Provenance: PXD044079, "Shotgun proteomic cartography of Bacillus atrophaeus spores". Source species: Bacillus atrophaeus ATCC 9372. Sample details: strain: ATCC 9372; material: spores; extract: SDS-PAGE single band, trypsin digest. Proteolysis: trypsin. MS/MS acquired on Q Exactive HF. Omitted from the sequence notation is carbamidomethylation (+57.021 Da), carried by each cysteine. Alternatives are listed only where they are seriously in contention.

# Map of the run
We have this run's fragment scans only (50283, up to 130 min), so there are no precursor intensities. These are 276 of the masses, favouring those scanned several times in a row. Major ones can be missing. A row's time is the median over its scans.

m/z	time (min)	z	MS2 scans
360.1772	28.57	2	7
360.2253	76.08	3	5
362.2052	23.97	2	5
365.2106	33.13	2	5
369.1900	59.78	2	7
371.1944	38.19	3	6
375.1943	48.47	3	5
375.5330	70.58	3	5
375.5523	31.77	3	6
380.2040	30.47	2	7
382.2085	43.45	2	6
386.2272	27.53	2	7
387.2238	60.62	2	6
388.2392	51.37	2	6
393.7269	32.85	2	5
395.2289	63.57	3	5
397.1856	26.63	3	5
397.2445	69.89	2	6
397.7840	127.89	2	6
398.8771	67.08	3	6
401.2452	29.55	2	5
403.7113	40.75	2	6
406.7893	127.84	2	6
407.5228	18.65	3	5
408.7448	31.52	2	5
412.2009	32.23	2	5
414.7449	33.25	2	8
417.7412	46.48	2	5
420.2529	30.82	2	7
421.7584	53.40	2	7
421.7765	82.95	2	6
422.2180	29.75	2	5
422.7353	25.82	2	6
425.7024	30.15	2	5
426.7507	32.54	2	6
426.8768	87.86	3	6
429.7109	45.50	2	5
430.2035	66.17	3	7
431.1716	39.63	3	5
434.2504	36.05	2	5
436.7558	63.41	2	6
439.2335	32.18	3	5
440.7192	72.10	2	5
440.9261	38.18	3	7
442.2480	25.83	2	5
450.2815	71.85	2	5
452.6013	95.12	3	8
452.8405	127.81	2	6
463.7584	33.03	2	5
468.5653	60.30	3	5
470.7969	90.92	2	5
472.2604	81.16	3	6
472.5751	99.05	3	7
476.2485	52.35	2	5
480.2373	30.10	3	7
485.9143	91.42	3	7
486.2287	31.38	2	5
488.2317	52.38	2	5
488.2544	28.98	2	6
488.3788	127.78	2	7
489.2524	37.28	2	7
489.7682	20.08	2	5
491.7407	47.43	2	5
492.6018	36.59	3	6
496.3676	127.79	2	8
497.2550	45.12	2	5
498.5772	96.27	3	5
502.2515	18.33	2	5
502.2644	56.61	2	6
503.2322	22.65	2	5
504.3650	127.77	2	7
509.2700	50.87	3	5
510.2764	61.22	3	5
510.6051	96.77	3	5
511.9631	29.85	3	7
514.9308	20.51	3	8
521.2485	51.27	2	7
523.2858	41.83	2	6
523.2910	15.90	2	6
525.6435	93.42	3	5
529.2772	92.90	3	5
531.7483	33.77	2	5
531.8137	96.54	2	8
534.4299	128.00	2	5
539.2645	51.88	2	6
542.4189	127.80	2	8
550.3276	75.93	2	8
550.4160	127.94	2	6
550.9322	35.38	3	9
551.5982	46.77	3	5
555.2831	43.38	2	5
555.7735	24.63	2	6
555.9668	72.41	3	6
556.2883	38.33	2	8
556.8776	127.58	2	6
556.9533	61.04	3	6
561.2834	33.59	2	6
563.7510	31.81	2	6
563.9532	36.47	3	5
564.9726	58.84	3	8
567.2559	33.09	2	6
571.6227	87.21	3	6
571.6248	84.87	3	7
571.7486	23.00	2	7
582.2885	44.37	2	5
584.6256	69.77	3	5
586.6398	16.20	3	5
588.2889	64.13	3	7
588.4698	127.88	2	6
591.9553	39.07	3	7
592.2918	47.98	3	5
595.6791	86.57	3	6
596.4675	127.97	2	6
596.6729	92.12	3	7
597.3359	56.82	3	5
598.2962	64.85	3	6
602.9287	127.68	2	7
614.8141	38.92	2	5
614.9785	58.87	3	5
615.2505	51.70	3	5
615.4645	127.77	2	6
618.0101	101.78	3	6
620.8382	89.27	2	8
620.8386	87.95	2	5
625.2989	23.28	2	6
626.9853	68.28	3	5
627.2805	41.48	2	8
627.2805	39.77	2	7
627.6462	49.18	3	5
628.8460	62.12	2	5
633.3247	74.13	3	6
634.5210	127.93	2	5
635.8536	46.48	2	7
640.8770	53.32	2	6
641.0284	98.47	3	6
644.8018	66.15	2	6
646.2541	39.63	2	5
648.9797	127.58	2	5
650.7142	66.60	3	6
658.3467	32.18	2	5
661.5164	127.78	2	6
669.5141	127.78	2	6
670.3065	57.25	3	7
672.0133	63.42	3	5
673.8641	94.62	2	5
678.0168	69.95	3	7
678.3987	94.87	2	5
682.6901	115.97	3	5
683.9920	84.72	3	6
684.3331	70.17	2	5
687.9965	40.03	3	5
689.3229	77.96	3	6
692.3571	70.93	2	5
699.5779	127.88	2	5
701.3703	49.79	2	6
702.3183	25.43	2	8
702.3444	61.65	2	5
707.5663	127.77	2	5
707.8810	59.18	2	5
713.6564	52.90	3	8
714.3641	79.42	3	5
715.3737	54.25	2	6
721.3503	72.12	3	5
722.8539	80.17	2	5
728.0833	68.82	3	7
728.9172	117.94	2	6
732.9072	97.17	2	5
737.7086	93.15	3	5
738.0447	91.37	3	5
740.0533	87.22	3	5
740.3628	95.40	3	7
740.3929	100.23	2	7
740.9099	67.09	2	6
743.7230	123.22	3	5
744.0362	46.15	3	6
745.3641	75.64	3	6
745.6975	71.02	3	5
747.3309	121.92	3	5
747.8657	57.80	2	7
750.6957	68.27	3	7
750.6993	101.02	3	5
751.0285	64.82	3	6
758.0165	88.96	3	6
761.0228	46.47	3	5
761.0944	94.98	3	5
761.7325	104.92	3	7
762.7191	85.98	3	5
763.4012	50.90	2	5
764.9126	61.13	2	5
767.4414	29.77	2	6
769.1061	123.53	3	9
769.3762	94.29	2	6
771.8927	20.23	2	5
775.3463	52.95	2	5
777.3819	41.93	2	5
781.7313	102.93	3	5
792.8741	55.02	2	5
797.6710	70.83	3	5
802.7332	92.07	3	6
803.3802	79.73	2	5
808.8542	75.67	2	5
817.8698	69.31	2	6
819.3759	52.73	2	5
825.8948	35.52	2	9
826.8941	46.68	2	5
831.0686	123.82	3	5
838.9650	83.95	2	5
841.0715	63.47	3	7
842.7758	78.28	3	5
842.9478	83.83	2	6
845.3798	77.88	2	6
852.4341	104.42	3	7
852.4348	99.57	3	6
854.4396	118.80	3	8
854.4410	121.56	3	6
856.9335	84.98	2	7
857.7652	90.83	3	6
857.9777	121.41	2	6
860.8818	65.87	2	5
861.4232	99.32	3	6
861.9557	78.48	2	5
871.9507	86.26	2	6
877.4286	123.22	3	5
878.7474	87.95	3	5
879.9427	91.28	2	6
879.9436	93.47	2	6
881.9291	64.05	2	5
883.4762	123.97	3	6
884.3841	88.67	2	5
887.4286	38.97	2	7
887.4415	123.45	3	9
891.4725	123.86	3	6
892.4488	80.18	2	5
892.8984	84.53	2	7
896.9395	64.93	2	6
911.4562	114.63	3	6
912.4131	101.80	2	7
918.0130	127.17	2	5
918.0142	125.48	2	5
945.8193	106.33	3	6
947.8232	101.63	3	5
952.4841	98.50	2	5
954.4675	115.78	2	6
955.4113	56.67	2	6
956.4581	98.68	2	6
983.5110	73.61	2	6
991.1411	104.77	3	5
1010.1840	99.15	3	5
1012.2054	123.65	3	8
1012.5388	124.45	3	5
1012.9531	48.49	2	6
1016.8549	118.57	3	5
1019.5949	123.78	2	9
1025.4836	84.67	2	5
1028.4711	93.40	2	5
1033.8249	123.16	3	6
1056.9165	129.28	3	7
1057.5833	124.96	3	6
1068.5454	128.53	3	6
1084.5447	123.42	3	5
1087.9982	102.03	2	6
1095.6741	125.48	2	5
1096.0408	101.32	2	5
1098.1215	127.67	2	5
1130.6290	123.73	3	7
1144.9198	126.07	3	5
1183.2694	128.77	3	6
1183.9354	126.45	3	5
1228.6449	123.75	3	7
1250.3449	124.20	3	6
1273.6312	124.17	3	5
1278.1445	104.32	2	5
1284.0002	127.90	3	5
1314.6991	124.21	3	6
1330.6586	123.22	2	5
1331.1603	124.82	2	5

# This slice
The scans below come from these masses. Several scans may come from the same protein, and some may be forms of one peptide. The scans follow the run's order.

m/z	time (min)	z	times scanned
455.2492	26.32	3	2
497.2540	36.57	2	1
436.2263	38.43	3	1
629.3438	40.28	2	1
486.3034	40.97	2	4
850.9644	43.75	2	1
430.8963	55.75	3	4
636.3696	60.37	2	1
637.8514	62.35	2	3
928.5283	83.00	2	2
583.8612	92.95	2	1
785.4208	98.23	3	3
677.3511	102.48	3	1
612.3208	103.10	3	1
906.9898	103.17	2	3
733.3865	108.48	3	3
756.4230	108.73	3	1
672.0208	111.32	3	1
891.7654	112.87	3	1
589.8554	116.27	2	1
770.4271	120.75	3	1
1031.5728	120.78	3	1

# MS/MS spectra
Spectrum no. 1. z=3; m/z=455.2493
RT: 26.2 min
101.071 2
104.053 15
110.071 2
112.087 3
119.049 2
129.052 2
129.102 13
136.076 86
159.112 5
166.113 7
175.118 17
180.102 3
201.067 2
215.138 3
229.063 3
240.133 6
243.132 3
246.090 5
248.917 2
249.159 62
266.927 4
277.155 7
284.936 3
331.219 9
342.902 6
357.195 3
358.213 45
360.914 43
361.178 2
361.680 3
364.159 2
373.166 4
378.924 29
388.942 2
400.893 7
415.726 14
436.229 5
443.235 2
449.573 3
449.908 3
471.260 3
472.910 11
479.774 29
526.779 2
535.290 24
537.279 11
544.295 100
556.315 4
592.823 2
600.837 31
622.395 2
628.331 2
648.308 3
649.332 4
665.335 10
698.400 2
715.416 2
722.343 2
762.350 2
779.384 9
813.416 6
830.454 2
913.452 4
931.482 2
Peaks accounted for: 112.087 = immonium R-NH3, 136.076 = immonium Y, 166.113 = y2++, 175.118 = y1, 215.138 = int(IE-CO), 243.132 = int(IE), 249.159 = a2, 277.155 = b2, 331.219 = y2, 358.213 = y6++, 400.893 = y10+++, 415.726 = y7++, 443.235 = y3-NH3, 449.573 = parent-NH3+++, 449.908 = parent-NH3+++ isotope, 471.260 = y8-NH3++, 479.774 = y8++, 535.290 = y9-H2O++, 544.295 = y9++, 556.315 = y4-NH3, 600.837 = y10++, 715.416 = y6, 813.416 = y7-NH3
Sequence: YIEKDAALERR
Reliability: near certain

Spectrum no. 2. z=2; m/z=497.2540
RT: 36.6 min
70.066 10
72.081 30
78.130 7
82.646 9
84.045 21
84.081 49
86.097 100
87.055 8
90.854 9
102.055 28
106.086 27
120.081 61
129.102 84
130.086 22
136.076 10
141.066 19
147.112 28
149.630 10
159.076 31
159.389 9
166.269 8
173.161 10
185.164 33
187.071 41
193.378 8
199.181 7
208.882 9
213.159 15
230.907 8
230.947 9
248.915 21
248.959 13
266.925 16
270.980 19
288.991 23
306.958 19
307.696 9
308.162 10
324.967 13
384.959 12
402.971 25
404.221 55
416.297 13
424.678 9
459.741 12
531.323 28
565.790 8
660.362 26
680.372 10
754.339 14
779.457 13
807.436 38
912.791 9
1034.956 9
Peaks accounted for: 84.045 = immonium E-H2O, 84.081 = immonium K-NH3, 86.097 = immonium L/I, 102.055 = immonium E, 120.081 = immonium F, 129.102 = y1-H2O, 130.086 = y1-NH3, 147.112 = y1, 159.076 = a2, 187.071 = b2, 404.221 = y6++, 416.297 = y3, 459.741 = y7-H2O++, 531.323 = y4, 660.362 = y5, 807.436 = y6
Sequence: GEFEDRLK
Reliability: near certain

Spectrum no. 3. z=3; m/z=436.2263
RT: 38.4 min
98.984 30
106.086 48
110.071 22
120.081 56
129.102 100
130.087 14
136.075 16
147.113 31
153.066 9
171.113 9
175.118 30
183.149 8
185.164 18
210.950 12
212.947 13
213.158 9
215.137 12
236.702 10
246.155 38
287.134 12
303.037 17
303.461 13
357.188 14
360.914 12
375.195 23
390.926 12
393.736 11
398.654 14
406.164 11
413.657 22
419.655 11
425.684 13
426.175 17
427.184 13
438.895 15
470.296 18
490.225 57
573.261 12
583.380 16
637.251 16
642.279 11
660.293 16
Peaks accounted for: 175.118 = y1, 246.155 = y2, 357.188 = y3-H2O, 375.195 = y3, 470.296 = b4, 490.225 = y4, 573.261 = y5-CH4SO, 583.380 = b5, 660.293 = y6-CH4SO
Sequence: KVIELSM(ox)DEAR
Reliability: near certain

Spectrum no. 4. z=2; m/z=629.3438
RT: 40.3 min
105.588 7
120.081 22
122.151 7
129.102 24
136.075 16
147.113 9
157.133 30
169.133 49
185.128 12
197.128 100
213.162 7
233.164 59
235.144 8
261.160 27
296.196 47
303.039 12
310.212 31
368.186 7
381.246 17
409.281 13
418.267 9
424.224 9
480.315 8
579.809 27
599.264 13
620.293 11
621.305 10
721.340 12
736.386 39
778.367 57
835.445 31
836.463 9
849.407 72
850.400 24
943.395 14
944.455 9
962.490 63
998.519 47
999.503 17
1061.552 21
Peaks accounted for: 129.102 = y1-H2O, 147.113 = y1, 157.133 = int(IA-CO), 169.133 = a2, 185.128 = int(IA), 197.128 = b2, 296.196 = b3, 310.212 = int(PVI), 381.246 = int(PVIA), 409.281 = b4, 480.315 = b5, 579.809 = y12++, 620.293 = y6, 721.340 = y7, 778.367 = y8, 849.407 = y9, 962.490 = y10, 1061.552 = y11
Sequence: VPVIAGTGSNNTK
Reliability: near certain
Looks chimeric with: FIYVSSETGKK, charge 2, m/z 629.84; its peaks: 261.160 = b2, 424.224 = b3, 736.386 = y7, 835.445 = y8, 998.519 = y9

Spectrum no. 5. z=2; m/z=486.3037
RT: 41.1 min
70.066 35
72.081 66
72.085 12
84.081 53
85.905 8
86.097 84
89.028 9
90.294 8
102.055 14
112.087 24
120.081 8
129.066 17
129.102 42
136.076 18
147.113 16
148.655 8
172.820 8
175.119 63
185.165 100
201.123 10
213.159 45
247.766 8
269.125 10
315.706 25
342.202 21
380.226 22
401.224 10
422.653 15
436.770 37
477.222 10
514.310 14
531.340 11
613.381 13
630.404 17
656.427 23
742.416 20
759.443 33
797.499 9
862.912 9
Peaks accounted for: 72.081 = immonium V, 86.097 = immonium L/I, 102.055 = immonium E, 112.087 = immonium R-NH3, 175.119 = y1, 185.165 = a2, 201.123 = int(LS), 213.159 = b2, 315.706 = y5++, 342.202 = b3, 380.226 = y6++, 401.224 = y3-NH3, 436.770 = y7++, 514.310 = y4-NH3, 531.340 = y4, 613.381 = y5-NH3, 630.404 = y5, 742.416 = y6-NH3, 759.443 = y6
Sequence: VIEVLSRR
Reliability: near certain

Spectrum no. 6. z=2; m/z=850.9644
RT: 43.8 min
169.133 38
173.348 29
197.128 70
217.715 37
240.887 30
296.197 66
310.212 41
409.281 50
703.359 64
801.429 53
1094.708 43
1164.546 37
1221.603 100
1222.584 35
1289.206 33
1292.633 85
Relative to scan 4, the neutral mass is about 443.24 Da heavier. Shared peaks include that scan's b2, b3 and b4. Shifted by that mass, divided by the ion's charge: that scan's y8 to 1221.603 (y12 here), y9 to 1292.633 (y13 here), y12++ to 801.429 (y16++ here).
Peaks accounted for: 169.133 = a2, 197.128 = b2, 296.197 = b3, 310.212 = int(PVI), 409.281 = b4, 703.359 = y14++, 801.429 = y16++, 1221.603 = y12, 1292.633 = y13
Sequence: VPVIAGTGSNNTKDSIK
Reliability: very likely

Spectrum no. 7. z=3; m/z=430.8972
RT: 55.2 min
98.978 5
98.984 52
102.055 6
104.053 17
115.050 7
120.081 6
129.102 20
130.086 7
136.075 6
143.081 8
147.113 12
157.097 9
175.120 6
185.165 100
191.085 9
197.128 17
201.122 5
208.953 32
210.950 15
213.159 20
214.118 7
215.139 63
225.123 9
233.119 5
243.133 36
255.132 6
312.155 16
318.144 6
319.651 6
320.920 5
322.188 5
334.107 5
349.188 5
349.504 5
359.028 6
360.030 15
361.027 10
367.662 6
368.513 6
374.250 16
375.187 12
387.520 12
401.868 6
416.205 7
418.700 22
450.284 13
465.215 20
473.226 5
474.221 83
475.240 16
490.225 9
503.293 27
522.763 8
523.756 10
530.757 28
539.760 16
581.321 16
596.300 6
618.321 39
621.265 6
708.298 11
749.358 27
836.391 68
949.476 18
Peaks accounted for: 102.055 = immonium E, 104.053 = immonium M, 129.102 = y1-H2O, 130.086 = y1-NH3, 147.113 = y1, 185.165 = a2, 201.122 = int(LS), 213.159 = b2, 215.139 = int(IE-CO), 225.123 = int(IE-H2O), 243.133 = int(IE), 334.107 = int(SMD), 374.250 = y3, 375.187 = y6++, 418.700 = y7++, 475.240 = y8++, 503.293 = y4, 530.757 = y9-H2O++, 539.760 = y9++, 596.300 = y10++, 618.321 = y5, 749.358 = y6, 836.391 = y7, 949.476 = y8
Sequence: VIELSMDEARK
Reliability: near certain

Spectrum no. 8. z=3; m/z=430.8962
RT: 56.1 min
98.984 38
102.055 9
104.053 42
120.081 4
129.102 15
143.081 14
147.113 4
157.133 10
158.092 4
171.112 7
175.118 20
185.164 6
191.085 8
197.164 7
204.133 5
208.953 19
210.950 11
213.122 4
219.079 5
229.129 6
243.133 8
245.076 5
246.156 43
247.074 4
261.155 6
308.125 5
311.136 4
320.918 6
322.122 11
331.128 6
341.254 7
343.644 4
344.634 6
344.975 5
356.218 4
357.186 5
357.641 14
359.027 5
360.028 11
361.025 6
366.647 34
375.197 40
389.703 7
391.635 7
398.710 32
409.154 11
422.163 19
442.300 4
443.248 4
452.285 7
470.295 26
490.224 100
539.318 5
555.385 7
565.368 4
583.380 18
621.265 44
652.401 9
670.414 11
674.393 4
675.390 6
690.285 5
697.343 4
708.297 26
Compared with scan 3, the neutral mass is about 15.99 Da lighter. Recurring here: that scan's b4, b5, y1, y2, y3 and y4.
Peaks accounted for: 102.055 = immonium E, 104.053 = immonium M, 158.092 = y1-NH3, 175.118 = y1, 191.085 = int(SM-CO), 219.079 = int(SM), 229.129 = y2-NH3, 243.133 = int(IE), 245.076 = int(DE), 246.156 = y2, 247.074 = int(MD), 311.136 = y5++, 341.254 = b3, 356.218 = int(IEL), 357.186 = y3-H2O, 375.197 = y3, 442.300 = a4, 443.248 = int(IELS), 452.285 = b4-H2O, 470.295 = b4, 490.224 = y4, 555.385 = a5, 565.368 = b5-H2O, 583.380 = b5, 621.265 = y5, 652.401 = b6-H2O, 670.414 = b6, 690.285 = y6-H2O, 708.297 = y6
Sequence: KVIELSMDEAR
Reliability: near certain

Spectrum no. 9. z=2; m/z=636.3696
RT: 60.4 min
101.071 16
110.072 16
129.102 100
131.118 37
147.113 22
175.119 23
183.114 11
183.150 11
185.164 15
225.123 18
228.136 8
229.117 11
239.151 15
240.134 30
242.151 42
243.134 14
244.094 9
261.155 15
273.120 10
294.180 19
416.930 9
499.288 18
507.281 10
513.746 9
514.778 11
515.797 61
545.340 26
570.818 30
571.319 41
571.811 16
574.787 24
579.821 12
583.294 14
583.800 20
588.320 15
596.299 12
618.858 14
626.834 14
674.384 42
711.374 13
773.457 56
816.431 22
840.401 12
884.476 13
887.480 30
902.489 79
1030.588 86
Peaks accounted for: 101.071 = immonium Q, 175.119 = y1, 225.123 = b2-NH3, 229.117 = int(EV), 242.151 = b2, 499.288 = b4, 507.281 = y9-NH3++, 515.797 = y9++, 545.340 = y5, 570.818 = y10-H2O++, 571.319 = y10-NH3++, 579.821 = y10++, 674.384 = y6, 773.457 = y7, 884.476 = y8-H2O, 902.489 = y8, 1030.588 = y9
Sequence: IQKEVESLIGR
Reliability: near certain

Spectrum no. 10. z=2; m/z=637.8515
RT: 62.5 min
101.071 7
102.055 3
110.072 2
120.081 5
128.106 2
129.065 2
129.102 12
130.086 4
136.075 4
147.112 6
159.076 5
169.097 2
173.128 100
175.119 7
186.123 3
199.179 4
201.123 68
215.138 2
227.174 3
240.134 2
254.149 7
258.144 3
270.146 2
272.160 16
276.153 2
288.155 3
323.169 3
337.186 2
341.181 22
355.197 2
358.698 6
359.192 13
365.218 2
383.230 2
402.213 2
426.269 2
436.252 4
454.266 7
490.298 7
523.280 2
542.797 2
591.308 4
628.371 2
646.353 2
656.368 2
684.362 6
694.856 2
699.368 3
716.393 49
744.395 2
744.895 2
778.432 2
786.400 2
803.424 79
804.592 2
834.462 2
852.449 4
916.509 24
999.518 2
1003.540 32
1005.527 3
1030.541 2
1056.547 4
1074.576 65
Peaks accounted for: 102.055 = immonium E, 159.076 = int(AS), 173.128 = a2, 175.119 = y1, 201.123 = b2, 215.138 = int(TI), 240.134 = int(VAS-H2O), 254.149 = b3-H2O, 258.144 = int(VAS), 270.146 = int(SIS-H2O), 272.160 = b3, 288.155 = int(SIS), 341.181 = b4-H2O, 358.698 = y6++, 359.192 = b4, 402.213 = y7++, 454.266 = b5-H2O, 490.298 = y4, 699.368 = y6-NH3, 716.393 = y6, 786.400 = y7-NH3, 803.424 = y7, 916.509 = y8, 1003.540 = y9, 1074.576 = y10
Sequence: TVASISPETTIR
Reliability: near certain

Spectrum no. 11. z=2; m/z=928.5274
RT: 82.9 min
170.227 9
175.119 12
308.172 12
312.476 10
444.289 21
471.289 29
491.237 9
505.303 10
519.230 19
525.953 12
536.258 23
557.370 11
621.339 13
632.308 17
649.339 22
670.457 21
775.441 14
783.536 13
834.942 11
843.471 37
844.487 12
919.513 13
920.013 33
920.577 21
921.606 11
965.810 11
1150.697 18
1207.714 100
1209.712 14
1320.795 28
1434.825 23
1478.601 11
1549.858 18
Peaks accounted for: 175.119 = y1, 308.172 = b3, 444.289 = y4, 519.230 = b5-NH3, 536.258 = b5, 557.370 = y5, 632.308 = b6-NH3, 649.339 = b6, 670.457 = y6, 783.536 = y7, 843.471 = y15++, 919.513 = parent-H2O++, 920.013 = parent-NH3++, 1150.697 = y10, 1207.714 = y11, 1320.795 = y12, 1434.825 = y13
Sequence: LGHNNIGTEHILLGLVR
Reliability: near certain

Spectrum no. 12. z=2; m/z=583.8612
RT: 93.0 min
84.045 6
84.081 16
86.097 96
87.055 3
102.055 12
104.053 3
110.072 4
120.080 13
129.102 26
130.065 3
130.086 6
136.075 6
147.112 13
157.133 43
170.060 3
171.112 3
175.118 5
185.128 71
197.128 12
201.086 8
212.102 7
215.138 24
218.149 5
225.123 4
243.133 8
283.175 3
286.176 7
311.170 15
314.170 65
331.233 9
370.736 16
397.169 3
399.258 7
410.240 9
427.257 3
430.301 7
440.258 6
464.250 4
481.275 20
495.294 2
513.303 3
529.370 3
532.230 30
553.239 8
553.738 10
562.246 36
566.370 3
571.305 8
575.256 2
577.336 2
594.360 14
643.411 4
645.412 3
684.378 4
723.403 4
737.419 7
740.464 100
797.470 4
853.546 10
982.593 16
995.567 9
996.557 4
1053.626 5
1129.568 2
Peaks accounted for: 84.045 = immonium E-H2O, 84.081 = immonium K-NH3, 86.097 = immonium L/I, 87.055 = immonium N, 102.055 = immonium E, 129.102 = y1-H2O, 130.086 = y1-NH3, 147.112 = y1, 157.133 = a2, 171.112 = int(VA), 185.128 = b2, 201.086 = int(AE), 212.102 = int(PN), 215.138 = int(EI-CO), 225.123 = int(EI-H2O), 243.133 = int(EI), 286.176 = a3, 311.170 = int(PNV), 314.170 = b3, 331.233 = y3, 370.736 = y7++, 399.258 = a4, 410.240 = int(PNVV), 427.257 = b4, 430.301 = y4, 481.275 = int(PNVVA), 529.370 = y5, 594.360 = int(PNVVAI), 643.411 = y6, 737.419 = b7, 740.464 = y7, 853.546 = y8, 982.593 = y9, 1053.626 = y10
Sequence: LAEIPNVVAIK
Reliability: near certain

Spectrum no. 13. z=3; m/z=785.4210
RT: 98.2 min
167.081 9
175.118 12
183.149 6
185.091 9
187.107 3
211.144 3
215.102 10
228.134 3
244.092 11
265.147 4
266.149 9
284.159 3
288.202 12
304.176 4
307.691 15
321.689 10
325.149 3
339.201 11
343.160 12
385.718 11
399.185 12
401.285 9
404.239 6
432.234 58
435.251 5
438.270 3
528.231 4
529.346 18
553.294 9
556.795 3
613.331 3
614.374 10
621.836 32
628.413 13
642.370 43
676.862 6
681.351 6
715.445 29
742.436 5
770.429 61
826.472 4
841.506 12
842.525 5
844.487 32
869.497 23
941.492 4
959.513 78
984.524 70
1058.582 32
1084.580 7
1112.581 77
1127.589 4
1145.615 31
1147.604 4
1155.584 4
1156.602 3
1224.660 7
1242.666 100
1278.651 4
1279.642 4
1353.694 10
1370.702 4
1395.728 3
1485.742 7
Peaks accounted for: 167.081 = int(PS-H2O), 175.118 = y1, 183.149 = int(PI-CO), 185.091 = int(PS), 187.107 = int(SV), 211.144 = int(PI), 215.102 = int(VD), 228.134 = int(QV), 244.092 = int(DQ), 265.147 = b4++, 266.149 = int(PSV-H2O), 284.159 = int(PSV), 288.202 = y2, 304.176 = b2, 321.689 = b5++, 339.201 = int(QPI), 343.160 = int(QVD), 385.718 = b6++, 399.185 = int(PSVD), 401.285 = y3, 404.239 = a3, 432.234 = b3, 435.251 = b7++, 438.270 = int(PIQV), 528.231 = int(PSVDE), 529.346 = y4, 553.294 = int(PIQVD), 556.795 = b9++, 614.374 = a5, 621.836 = y11++, 628.413 = y5, 642.370 = b5, 676.862 = y12-H2O++, 681.351 = int(PIQVDQ), 715.445 = y6, 742.436 = a6, 770.429 = b6, 826.472 = y7-H2O, 841.506 = a7, 844.487 = y7, 869.497 = b7, 959.513 = y8, 984.524 = b8, 1058.582 = y9, 1084.580 = a9, 1112.581 = b9, 1145.615 = y10, 1224.660 = y11-H2O, 1242.666 = y11, 1278.651 = b11-H2O, 1279.642 = b11-NH3, 1353.694 = y12-NH3, 1395.728 = b12, 1485.742 = y13
Sequence: RFQPIQVDQPSVDESVQILR
Reliability: near certain

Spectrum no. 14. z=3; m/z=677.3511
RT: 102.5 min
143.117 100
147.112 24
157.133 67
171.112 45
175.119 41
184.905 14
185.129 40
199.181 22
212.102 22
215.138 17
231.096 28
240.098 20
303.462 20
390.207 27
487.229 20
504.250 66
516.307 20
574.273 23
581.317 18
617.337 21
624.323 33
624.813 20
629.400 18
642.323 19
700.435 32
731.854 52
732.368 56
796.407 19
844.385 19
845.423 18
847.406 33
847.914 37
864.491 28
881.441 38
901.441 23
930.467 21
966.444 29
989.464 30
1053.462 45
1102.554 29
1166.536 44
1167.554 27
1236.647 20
Peaks accounted for: 143.117 = a2, 147.112 = y1, 171.112 = b2, 390.207 = y3-NH3, 864.491 = b9, 930.467 = y17++, 989.464 = y9-CH4SO, 1053.462 = y9, 1102.554 = y10-CH4SO, 1236.647 = b13
Sequence: GIVSVASHIIGSDMQQM(ox)IK
Reliability: toss-up
Also possible: GIVSVASHIIGSDM(ox)QQMIK - toss-up

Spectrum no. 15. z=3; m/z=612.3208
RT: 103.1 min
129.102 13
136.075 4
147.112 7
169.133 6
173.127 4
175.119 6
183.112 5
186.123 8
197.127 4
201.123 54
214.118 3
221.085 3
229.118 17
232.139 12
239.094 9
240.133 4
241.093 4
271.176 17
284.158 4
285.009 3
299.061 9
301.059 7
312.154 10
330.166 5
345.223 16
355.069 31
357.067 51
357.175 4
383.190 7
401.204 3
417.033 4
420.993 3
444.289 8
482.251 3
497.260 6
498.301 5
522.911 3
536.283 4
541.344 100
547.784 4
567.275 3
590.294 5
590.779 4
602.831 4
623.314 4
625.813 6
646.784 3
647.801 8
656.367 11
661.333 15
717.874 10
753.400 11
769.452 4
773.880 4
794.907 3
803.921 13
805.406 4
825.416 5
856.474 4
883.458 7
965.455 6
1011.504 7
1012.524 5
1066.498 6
Peaks accounted for: 169.133 = int(PV-CO), 175.119 = y1, 197.127 = int(PV), 201.123 = a2, 229.118 = b2, 232.139 = y2, 271.176 = y5++, 312.154 = b3-H2O, 330.166 = b3, 345.223 = y3, 383.190 = b4-H2O, 401.204 = b4, 444.289 = y4, 497.260 = y9++, 536.283 = y15+++, 541.344 = y5, 590.294 = b11++, 625.813 = y11++, 647.801 = b12++, 656.367 = y6, 661.333 = y12++, 717.874 = y13++, 753.400 = y14++, 769.452 = y7, 794.907 = y15-H2O++, 803.921 = y15++, 825.416 = b8-NH3, 856.474 = y8, 1066.498 = b10
Sequence: DLTAIAKEDSLDPVIGR with a sodium ion in place of a proton (+21.982 Da); the site is not settled
Reliability: very likely

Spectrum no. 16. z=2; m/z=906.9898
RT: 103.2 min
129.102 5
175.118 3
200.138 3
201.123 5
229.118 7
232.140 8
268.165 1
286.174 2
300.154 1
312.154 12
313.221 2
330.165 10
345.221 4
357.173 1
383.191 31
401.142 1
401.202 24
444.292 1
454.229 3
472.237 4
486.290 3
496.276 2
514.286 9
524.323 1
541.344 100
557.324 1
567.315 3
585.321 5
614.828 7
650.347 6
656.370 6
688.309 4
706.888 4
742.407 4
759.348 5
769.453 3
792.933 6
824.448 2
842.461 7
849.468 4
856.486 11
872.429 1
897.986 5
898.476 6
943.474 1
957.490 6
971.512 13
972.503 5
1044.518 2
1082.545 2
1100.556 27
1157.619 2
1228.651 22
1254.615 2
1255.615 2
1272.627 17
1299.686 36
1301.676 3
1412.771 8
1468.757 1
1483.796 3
Compared with scan 15, this peptide measures about 21.98 Da lighter. Recurring here: scan 15's y1, y2, y3, y4, y5, y6, y7 and y8. Shifted by that mass, divided by the ion's charge: scan 15's b10 to 1044.518, y11++ to 614.828, y12++ to 650.347, y13++ to 706.888, y14++ to 742.407.
Peaks accounted for: 175.118 = y1, 200.138 = int(AK), 201.123 = a2, 229.118 = b2, 232.140 = y2, 268.165 = int(LTA-H2O), 286.174 = int(LTA), 312.154 = b3-H2O, 313.221 = int(IAK), 330.165 = b3, 345.221 = y3, 383.191 = b4-H2O, 401.202 = b4, 444.292 = y4, 486.290 = a5, 496.276 = b5-H2O, 514.286 = b5, 541.344 = y5, 557.324 = a6, 567.315 = b6-H2O, 585.321 = b6, 614.828 = y11++, 650.347 = y12++, 656.370 = y6, 706.888 = y13++, 742.407 = y14++, 769.453 = y7, 792.933 = y15++, 824.448 = b8-H2O, 842.461 = b8, 849.468 = y16++, 856.486 = y8, 897.986 = parent-H2O++, 898.476 = parent-NH3++, 957.490 = b9, 971.512 = y9, 1044.518 = b10, 1082.545 = y10-H2O, 1100.556 = y10, 1228.651 = y11, 1254.615 = b12-H2O, 1255.615 = b12-H2O isotope, 1272.627 = b12, 1299.686 = y12, 1412.771 = y13, 1468.757 = b14, 1483.796 = y14
Sequence: DLTAIAKEDSLDPVIGR
Reliability: near certain

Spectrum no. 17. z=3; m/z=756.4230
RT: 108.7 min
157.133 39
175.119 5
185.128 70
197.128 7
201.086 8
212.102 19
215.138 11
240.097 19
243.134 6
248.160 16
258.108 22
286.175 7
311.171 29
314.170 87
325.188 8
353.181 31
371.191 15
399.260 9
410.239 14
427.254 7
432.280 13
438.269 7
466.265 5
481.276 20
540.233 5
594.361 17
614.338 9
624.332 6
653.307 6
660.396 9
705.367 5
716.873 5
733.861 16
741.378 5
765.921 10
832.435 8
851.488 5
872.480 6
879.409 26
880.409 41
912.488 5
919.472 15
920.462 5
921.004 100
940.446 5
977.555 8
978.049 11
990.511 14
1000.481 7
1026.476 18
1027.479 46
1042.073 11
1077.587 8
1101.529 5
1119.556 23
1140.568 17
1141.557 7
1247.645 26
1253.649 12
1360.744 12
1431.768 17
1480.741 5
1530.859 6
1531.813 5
Against scan 12, the neutral mass is about 1100.54 Da heavier. Recurring here: scan 12's b2, b3 and b4. Moved by the same mass, divided by the ion's charge: that scan's y1 to 1247.645 (y12 here), y3 to 1431.768 (y14 here), y4 to 1530.859 (y15 here), y7++ to 921.004 (y18++ here).
Peaks accounted for: 157.133 = a2, 185.128 = b2, 197.128 = int(IT-H2O), 201.086 = int(AE), 212.102 = int(PN), 215.138 = int(IT), 243.134 = int(EI), 248.160 = y2, 286.175 = a3, 311.171 = int(PNV), 314.170 = b3, 325.188 = int(IPN), 399.260 = a4, 410.239 = int(PNVV), 427.254 = b4, 432.280 = y4, 481.276 = int(PNVVA), 594.361 = int(PNVVAI), 624.332 = y12++, 660.396 = y6, 765.921 = y15++, 832.435 = y8, 872.480 = y17++, 912.488 = y18-NH3++, 919.472 = y9, 921.004 = y18++, 977.555 = y19++, 978.049 = y19++ isotope, 990.511 = y10, 1042.073 = y20++, 1077.587 = y21++, 1101.529 = y11-H2O, 1119.556 = y11, 1247.645 = y12, 1360.744 = y13, 1431.768 = y14, 1530.859 = y15
Sequence: LAEIPNVVAIKEASGDLDAITK
Reliability: near certain
Looks chimeric with: EQLIFPEIDYDK, charge 2, m/z 755.38; its peaks: 258.108 = b2, 371.191 = b3, 540.233 = y4, 879.409 = y7, 1026.476 = y8

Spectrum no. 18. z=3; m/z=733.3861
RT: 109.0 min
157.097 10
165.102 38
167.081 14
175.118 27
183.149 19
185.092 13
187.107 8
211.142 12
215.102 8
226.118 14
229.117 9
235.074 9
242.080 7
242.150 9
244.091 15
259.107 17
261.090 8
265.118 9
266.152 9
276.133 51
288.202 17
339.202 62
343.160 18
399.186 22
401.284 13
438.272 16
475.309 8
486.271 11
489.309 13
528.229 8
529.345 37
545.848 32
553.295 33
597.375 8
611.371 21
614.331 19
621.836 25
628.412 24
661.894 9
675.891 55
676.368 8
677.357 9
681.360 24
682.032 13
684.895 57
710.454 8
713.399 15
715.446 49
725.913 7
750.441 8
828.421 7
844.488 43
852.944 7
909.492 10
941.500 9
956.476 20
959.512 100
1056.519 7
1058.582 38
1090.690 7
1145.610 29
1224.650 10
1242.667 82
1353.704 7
Compared with scan 13, this peptide measures about 156.10 Da lighter. Shared peaks include scan 13's y5, y6, y7, y8, y9, y10, y11 and y11++. Moved by the same mass: scan 13's b3 to 276.133 (b2 here), b5 to 486.271 (b4 here), b6 to 614.331 (b5 here), b7 to 713.399 (b6 here), b8 to 828.421 (b7 here).
Peaks accounted for: 157.097 = int(PS-CO), 167.081 = int(PS-H2O), 175.118 = y1, 183.149 = int(PI-CO), 185.092 = int(PS), 187.107 = int(SV), 211.142 = int(PI), 215.102 = int(VD), 226.118 = int(QP), 242.150 = int(IQ), 244.091 = int(DQ), 259.107 = b2-NH3, 276.133 = b2, 288.202 = y2, 339.202 = int(QPI), 343.160 = int(QVD), 399.186 = int(PSVD), 401.284 = y3, 438.272 = int(PIQV), 486.271 = b4, 528.229 = int(PSVDE), 529.345 = y4, 553.295 = int(PIQVD), 614.331 = b5, 621.836 = y11++, 628.412 = y5, 677.357 = y12-NH3++, 681.360 = int(PIQVDQ), 713.399 = b6, 715.446 = y6, 828.421 = b7, 844.488 = y7, 941.500 = y8-H2O, 956.476 = b8, 959.512 = y8, 1058.582 = y9, 1145.610 = y10, 1224.650 = y11-H2O, 1242.667 = y11, 1353.704 = y12-NH3
Sequence: FQPIQVDQPSVDESVQILR
Reliability: near certain

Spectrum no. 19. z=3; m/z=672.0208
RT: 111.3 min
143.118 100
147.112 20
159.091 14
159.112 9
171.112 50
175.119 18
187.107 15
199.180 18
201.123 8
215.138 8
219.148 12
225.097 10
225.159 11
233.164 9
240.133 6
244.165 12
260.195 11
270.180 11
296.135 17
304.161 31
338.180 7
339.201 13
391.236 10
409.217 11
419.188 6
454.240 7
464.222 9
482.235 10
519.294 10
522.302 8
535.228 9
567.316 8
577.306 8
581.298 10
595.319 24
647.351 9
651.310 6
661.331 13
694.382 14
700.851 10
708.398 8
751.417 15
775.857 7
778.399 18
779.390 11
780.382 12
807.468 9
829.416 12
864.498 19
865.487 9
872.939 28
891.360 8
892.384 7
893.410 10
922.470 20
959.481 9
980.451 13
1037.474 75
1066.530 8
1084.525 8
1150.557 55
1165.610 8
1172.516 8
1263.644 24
Peaks accounted for: 143.118 = a2, 147.112 = y1, 159.112 = int(VS-CO), 171.112 = b2, 187.107 = int(VS), 225.097 = int(SH), 260.195 = y2, 270.180 = b3, 296.135 = int(ASH), 338.180 = int(SHI), 339.201 = b4-H2O, 391.236 = y3, 409.217 = int(ASHI), 519.294 = y4, 647.351 = y5, 700.851 = y12++, 751.417 = b8, 778.399 = y6, 829.416 = y15++, 864.498 = b9, 872.939 = y16++, 893.410 = y7, 922.470 = y17++, 980.451 = y8, 1037.474 = y9, 1150.557 = y10, 1263.644 = y11
Sequence: GIVSVASHIIGSDMQQMIK
Reliability: near certain

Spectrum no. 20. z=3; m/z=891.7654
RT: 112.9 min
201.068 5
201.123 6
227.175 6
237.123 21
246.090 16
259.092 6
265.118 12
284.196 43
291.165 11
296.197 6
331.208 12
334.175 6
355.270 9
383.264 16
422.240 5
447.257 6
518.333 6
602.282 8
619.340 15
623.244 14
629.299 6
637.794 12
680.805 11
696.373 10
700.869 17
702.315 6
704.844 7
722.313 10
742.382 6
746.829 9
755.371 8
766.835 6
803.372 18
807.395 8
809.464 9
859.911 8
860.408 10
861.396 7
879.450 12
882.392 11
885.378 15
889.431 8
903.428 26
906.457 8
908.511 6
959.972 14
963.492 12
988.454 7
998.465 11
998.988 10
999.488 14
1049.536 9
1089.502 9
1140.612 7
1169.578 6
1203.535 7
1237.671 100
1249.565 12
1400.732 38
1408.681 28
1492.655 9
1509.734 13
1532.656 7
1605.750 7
Peaks accounted for: 246.090 = b2, 422.240 = y3, 704.844 = y12++, 755.371 = y13++, 807.395 = y7, 998.988 = y18++, 999.488 = y18++ isotope, 1049.536 = y9, 1408.681 = y12, 1509.734 = b14
Sequence: MNFGNIATAMITPFDNKGNVDFQK
Reliability: very likely

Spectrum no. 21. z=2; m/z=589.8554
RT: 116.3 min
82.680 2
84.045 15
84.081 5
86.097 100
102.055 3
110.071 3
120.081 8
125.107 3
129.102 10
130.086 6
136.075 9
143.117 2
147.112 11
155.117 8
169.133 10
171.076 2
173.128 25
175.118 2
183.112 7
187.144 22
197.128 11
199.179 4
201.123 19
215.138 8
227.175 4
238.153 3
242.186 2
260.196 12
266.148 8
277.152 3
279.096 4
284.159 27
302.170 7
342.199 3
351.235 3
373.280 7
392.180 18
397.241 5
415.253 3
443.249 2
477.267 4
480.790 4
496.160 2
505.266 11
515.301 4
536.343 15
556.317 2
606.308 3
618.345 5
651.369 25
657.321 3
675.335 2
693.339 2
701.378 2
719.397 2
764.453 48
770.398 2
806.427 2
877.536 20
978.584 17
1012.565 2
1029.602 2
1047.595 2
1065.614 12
Peaks accounted for: 84.081 = immonium K-NH3, 86.097 = immonium L/I, 129.102 = y1-H2O, 130.086 = y1-NH3, 136.075 = immonium Y, 147.112 = y1, 173.128 = a2, 183.112 = b2-H2O, 187.144 = int(TL-CO), 197.128 = int(TL-H2O), 199.179 = int(LI-CO), 201.123 = b2, 215.138 = int(TL), 227.175 = int(LI), 242.186 = y2-H2O, 260.196 = y2, 277.152 = int(YL), 279.096 = int(DY), 284.159 = b3-H2O, 302.170 = b3, 342.199 = int(LID), 373.280 = y3, 392.180 = int(IDY), 397.241 = b4-H2O, 415.253 = b4, 443.249 = int(TLID), 480.790 = y8-H2O++, 505.266 = int(LIDY), 536.343 = y4, 651.369 = y5, 764.453 = y6, 806.427 = b7, 877.536 = y7, 978.584 = y8, 1065.614 = y9
Sequence: LSTLIDYLLK
Reliability: near certain

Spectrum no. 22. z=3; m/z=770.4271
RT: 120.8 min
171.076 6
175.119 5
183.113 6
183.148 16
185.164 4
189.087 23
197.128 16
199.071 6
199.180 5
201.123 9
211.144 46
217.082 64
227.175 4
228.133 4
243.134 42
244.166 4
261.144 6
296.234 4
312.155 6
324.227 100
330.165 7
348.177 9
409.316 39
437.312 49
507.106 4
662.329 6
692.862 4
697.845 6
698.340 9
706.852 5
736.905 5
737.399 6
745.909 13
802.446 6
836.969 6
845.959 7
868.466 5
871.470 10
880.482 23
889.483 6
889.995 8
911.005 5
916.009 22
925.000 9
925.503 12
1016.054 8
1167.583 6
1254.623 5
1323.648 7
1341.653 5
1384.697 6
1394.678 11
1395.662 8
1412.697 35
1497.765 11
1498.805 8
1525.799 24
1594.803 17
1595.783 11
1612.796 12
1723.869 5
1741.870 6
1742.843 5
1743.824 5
Peaks accounted for: 183.113 = int(LS-H2O), 183.148 = a2, 189.087 = int(SE-CO), 199.071 = int(SE-H2O), 199.180 = int(LI-CO), 201.123 = int(LS), 211.144 = b2, 217.082 = int(SE), 227.175 = int(LI), 228.133 = int(LN), 243.134 = y2-H2O, 261.144 = y2, 296.234 = a3, 324.227 = b3, 330.165 = y3-H2O, 348.177 = y3, 409.316 = a4, 437.312 = b4, 736.905 = b13-H2O++, 737.399 = b13-NH3++, 745.909 = b13++, 802.446 = b14++, 836.969 = b15-H2O++, 845.959 = b15++, 880.482 = b16-H2O++, 889.483 = b16++, 916.009 = b17-H2O++, 925.000 = b17++, 925.503 = b17++ isotope, 1016.054 = b19-H2O++
Sequence: LPLIPLNEDERLSLSSAISEL
Reliability: near certain

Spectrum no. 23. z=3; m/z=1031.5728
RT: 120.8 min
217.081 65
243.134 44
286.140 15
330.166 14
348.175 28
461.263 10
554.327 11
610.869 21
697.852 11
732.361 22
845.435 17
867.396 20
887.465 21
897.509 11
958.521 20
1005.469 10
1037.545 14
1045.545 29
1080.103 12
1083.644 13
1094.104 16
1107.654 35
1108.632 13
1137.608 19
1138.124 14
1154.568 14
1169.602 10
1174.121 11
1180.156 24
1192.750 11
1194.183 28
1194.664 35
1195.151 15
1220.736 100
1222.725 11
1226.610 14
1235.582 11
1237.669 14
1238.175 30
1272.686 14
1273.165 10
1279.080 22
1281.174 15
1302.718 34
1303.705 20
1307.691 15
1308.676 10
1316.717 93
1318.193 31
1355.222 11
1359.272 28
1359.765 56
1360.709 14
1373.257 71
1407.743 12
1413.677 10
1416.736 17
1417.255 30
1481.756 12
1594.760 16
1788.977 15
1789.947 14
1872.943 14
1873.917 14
Relative to scan 22, this peptide measures about 783.44 Da heavier. Recurring here: scan 22's y3. Moved by the same mass, divided by the ion's charge: that scan's b3 to 1107.654 (b11 here), b4 to 1220.736 (b12 here), b13++ to 1137.608 (b21++ here), b14++ to 1194.183 (b22++ here), b15++ to 1237.669 (b23++ here).
Peaks accounted for: 217.081 = int(SE), 243.134 = y2-H2O, 286.140 = b3, 330.166 = y3-H2O, 348.175 = y3, 461.263 = y4, 554.327 = b11++, 610.869 = b12++, 897.509 = b9, 1094.104 = b20++, 1107.654 = b11, 1137.608 = b21++, 1194.183 = b22++, 1220.736 = b12, 1237.669 = b23++, 1238.175 = b23++ isotope, 1272.686 = b24-NH3++, 1307.691 = b25-H2O++, 1316.717 = b25++, 1373.257 = b26++, 1788.977 = b17, 1872.943 = y17
Sequence: GLDVGSVRLPLIPLNEDERLSLSSAISEL
Reliability: very likely

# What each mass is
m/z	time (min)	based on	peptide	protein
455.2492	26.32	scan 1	YIEKDAALERR	ClpC (A0ABN3ZFB9)
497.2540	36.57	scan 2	GEFEDRLK	ClpC (A0ABN3ZFB9)
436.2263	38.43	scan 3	KVIELSM(ox)DEAR	ClpC (A0ABN3ZFB9)
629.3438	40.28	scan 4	VPVIAGTGSNNTK	dapA
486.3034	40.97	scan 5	VIEVLSRR	ClpC (A0ABN3ZFB9)
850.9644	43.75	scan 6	VPVIAGTGSNNTKDSIK	dapA
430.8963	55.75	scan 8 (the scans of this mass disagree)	KVIELSMDEAR	ClpC (A0ABN3ZFB9)
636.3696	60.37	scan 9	IQKEVESLIGR	ClpC (A0ABN3ZFB9)
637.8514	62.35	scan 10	TVASISPETTIR	dapA
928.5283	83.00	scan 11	LGHNNIGTEHILLGLVR	ClpC (A0ABN3ZFB9)
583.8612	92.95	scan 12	LAEIPNVVAIK	dapA
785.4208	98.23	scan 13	RFQPIQVDQPSVDESVQILR	ClpC (A0ABN3ZFB9)
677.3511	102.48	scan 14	GIVSVASHIIGSDMQQM(ox)IK (site uncertain)	dapA
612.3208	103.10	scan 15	DLTAIAKEDSLDPVIGR, carrying a sodium ion in place of a proton (+21.982 Da) at an undetermined site	ClpC (A0ABN3ZFB9)
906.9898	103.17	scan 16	DLTAIAKEDSLDPVIGR	ClpC (A0ABN3ZFB9)
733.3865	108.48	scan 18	FQPIQVDQPSVDESVQILR	ClpC (A0ABN3ZFB9)
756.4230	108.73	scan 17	LAEIPNVVAIKEASGDLDAITK	dapA
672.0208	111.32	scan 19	GIVSVASHIIGSDMQQMIK	dapA
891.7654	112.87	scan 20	MNFGNIATAMITPFDNKGNVDFQK	dapA
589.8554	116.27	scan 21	LSTLIDYLLK	dapA
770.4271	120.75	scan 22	LPLIPLNEDERLSLSSAISEL	dapA
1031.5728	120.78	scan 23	GLDVGSVRLPLIPLNEDERLSLSSAISEL	dapA

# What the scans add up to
- Scans 1, 2, 3, 5, 7, 8, 9, 11, 13, 15, 16 and 18: 10 peptides of ClpC (BATR1942_19040, A0ABN3ZFB9). These scans cover residues 24-40, 60-70, 86-97, 169-185, 192-199, 255-262 and 323-352 of its 812 residues.
- Scans 4, 6, 10, 12, 14, 17, 19, 20, 21, 22 and 23: 10 peptides of 4-hydroxy-tetrahydrodipicolinate synthase (dapA, A0ABN3ZCG7). These scans cover residues 1-34, 72-88, 140-173, 202-220 and 261-289 of its 289 residues.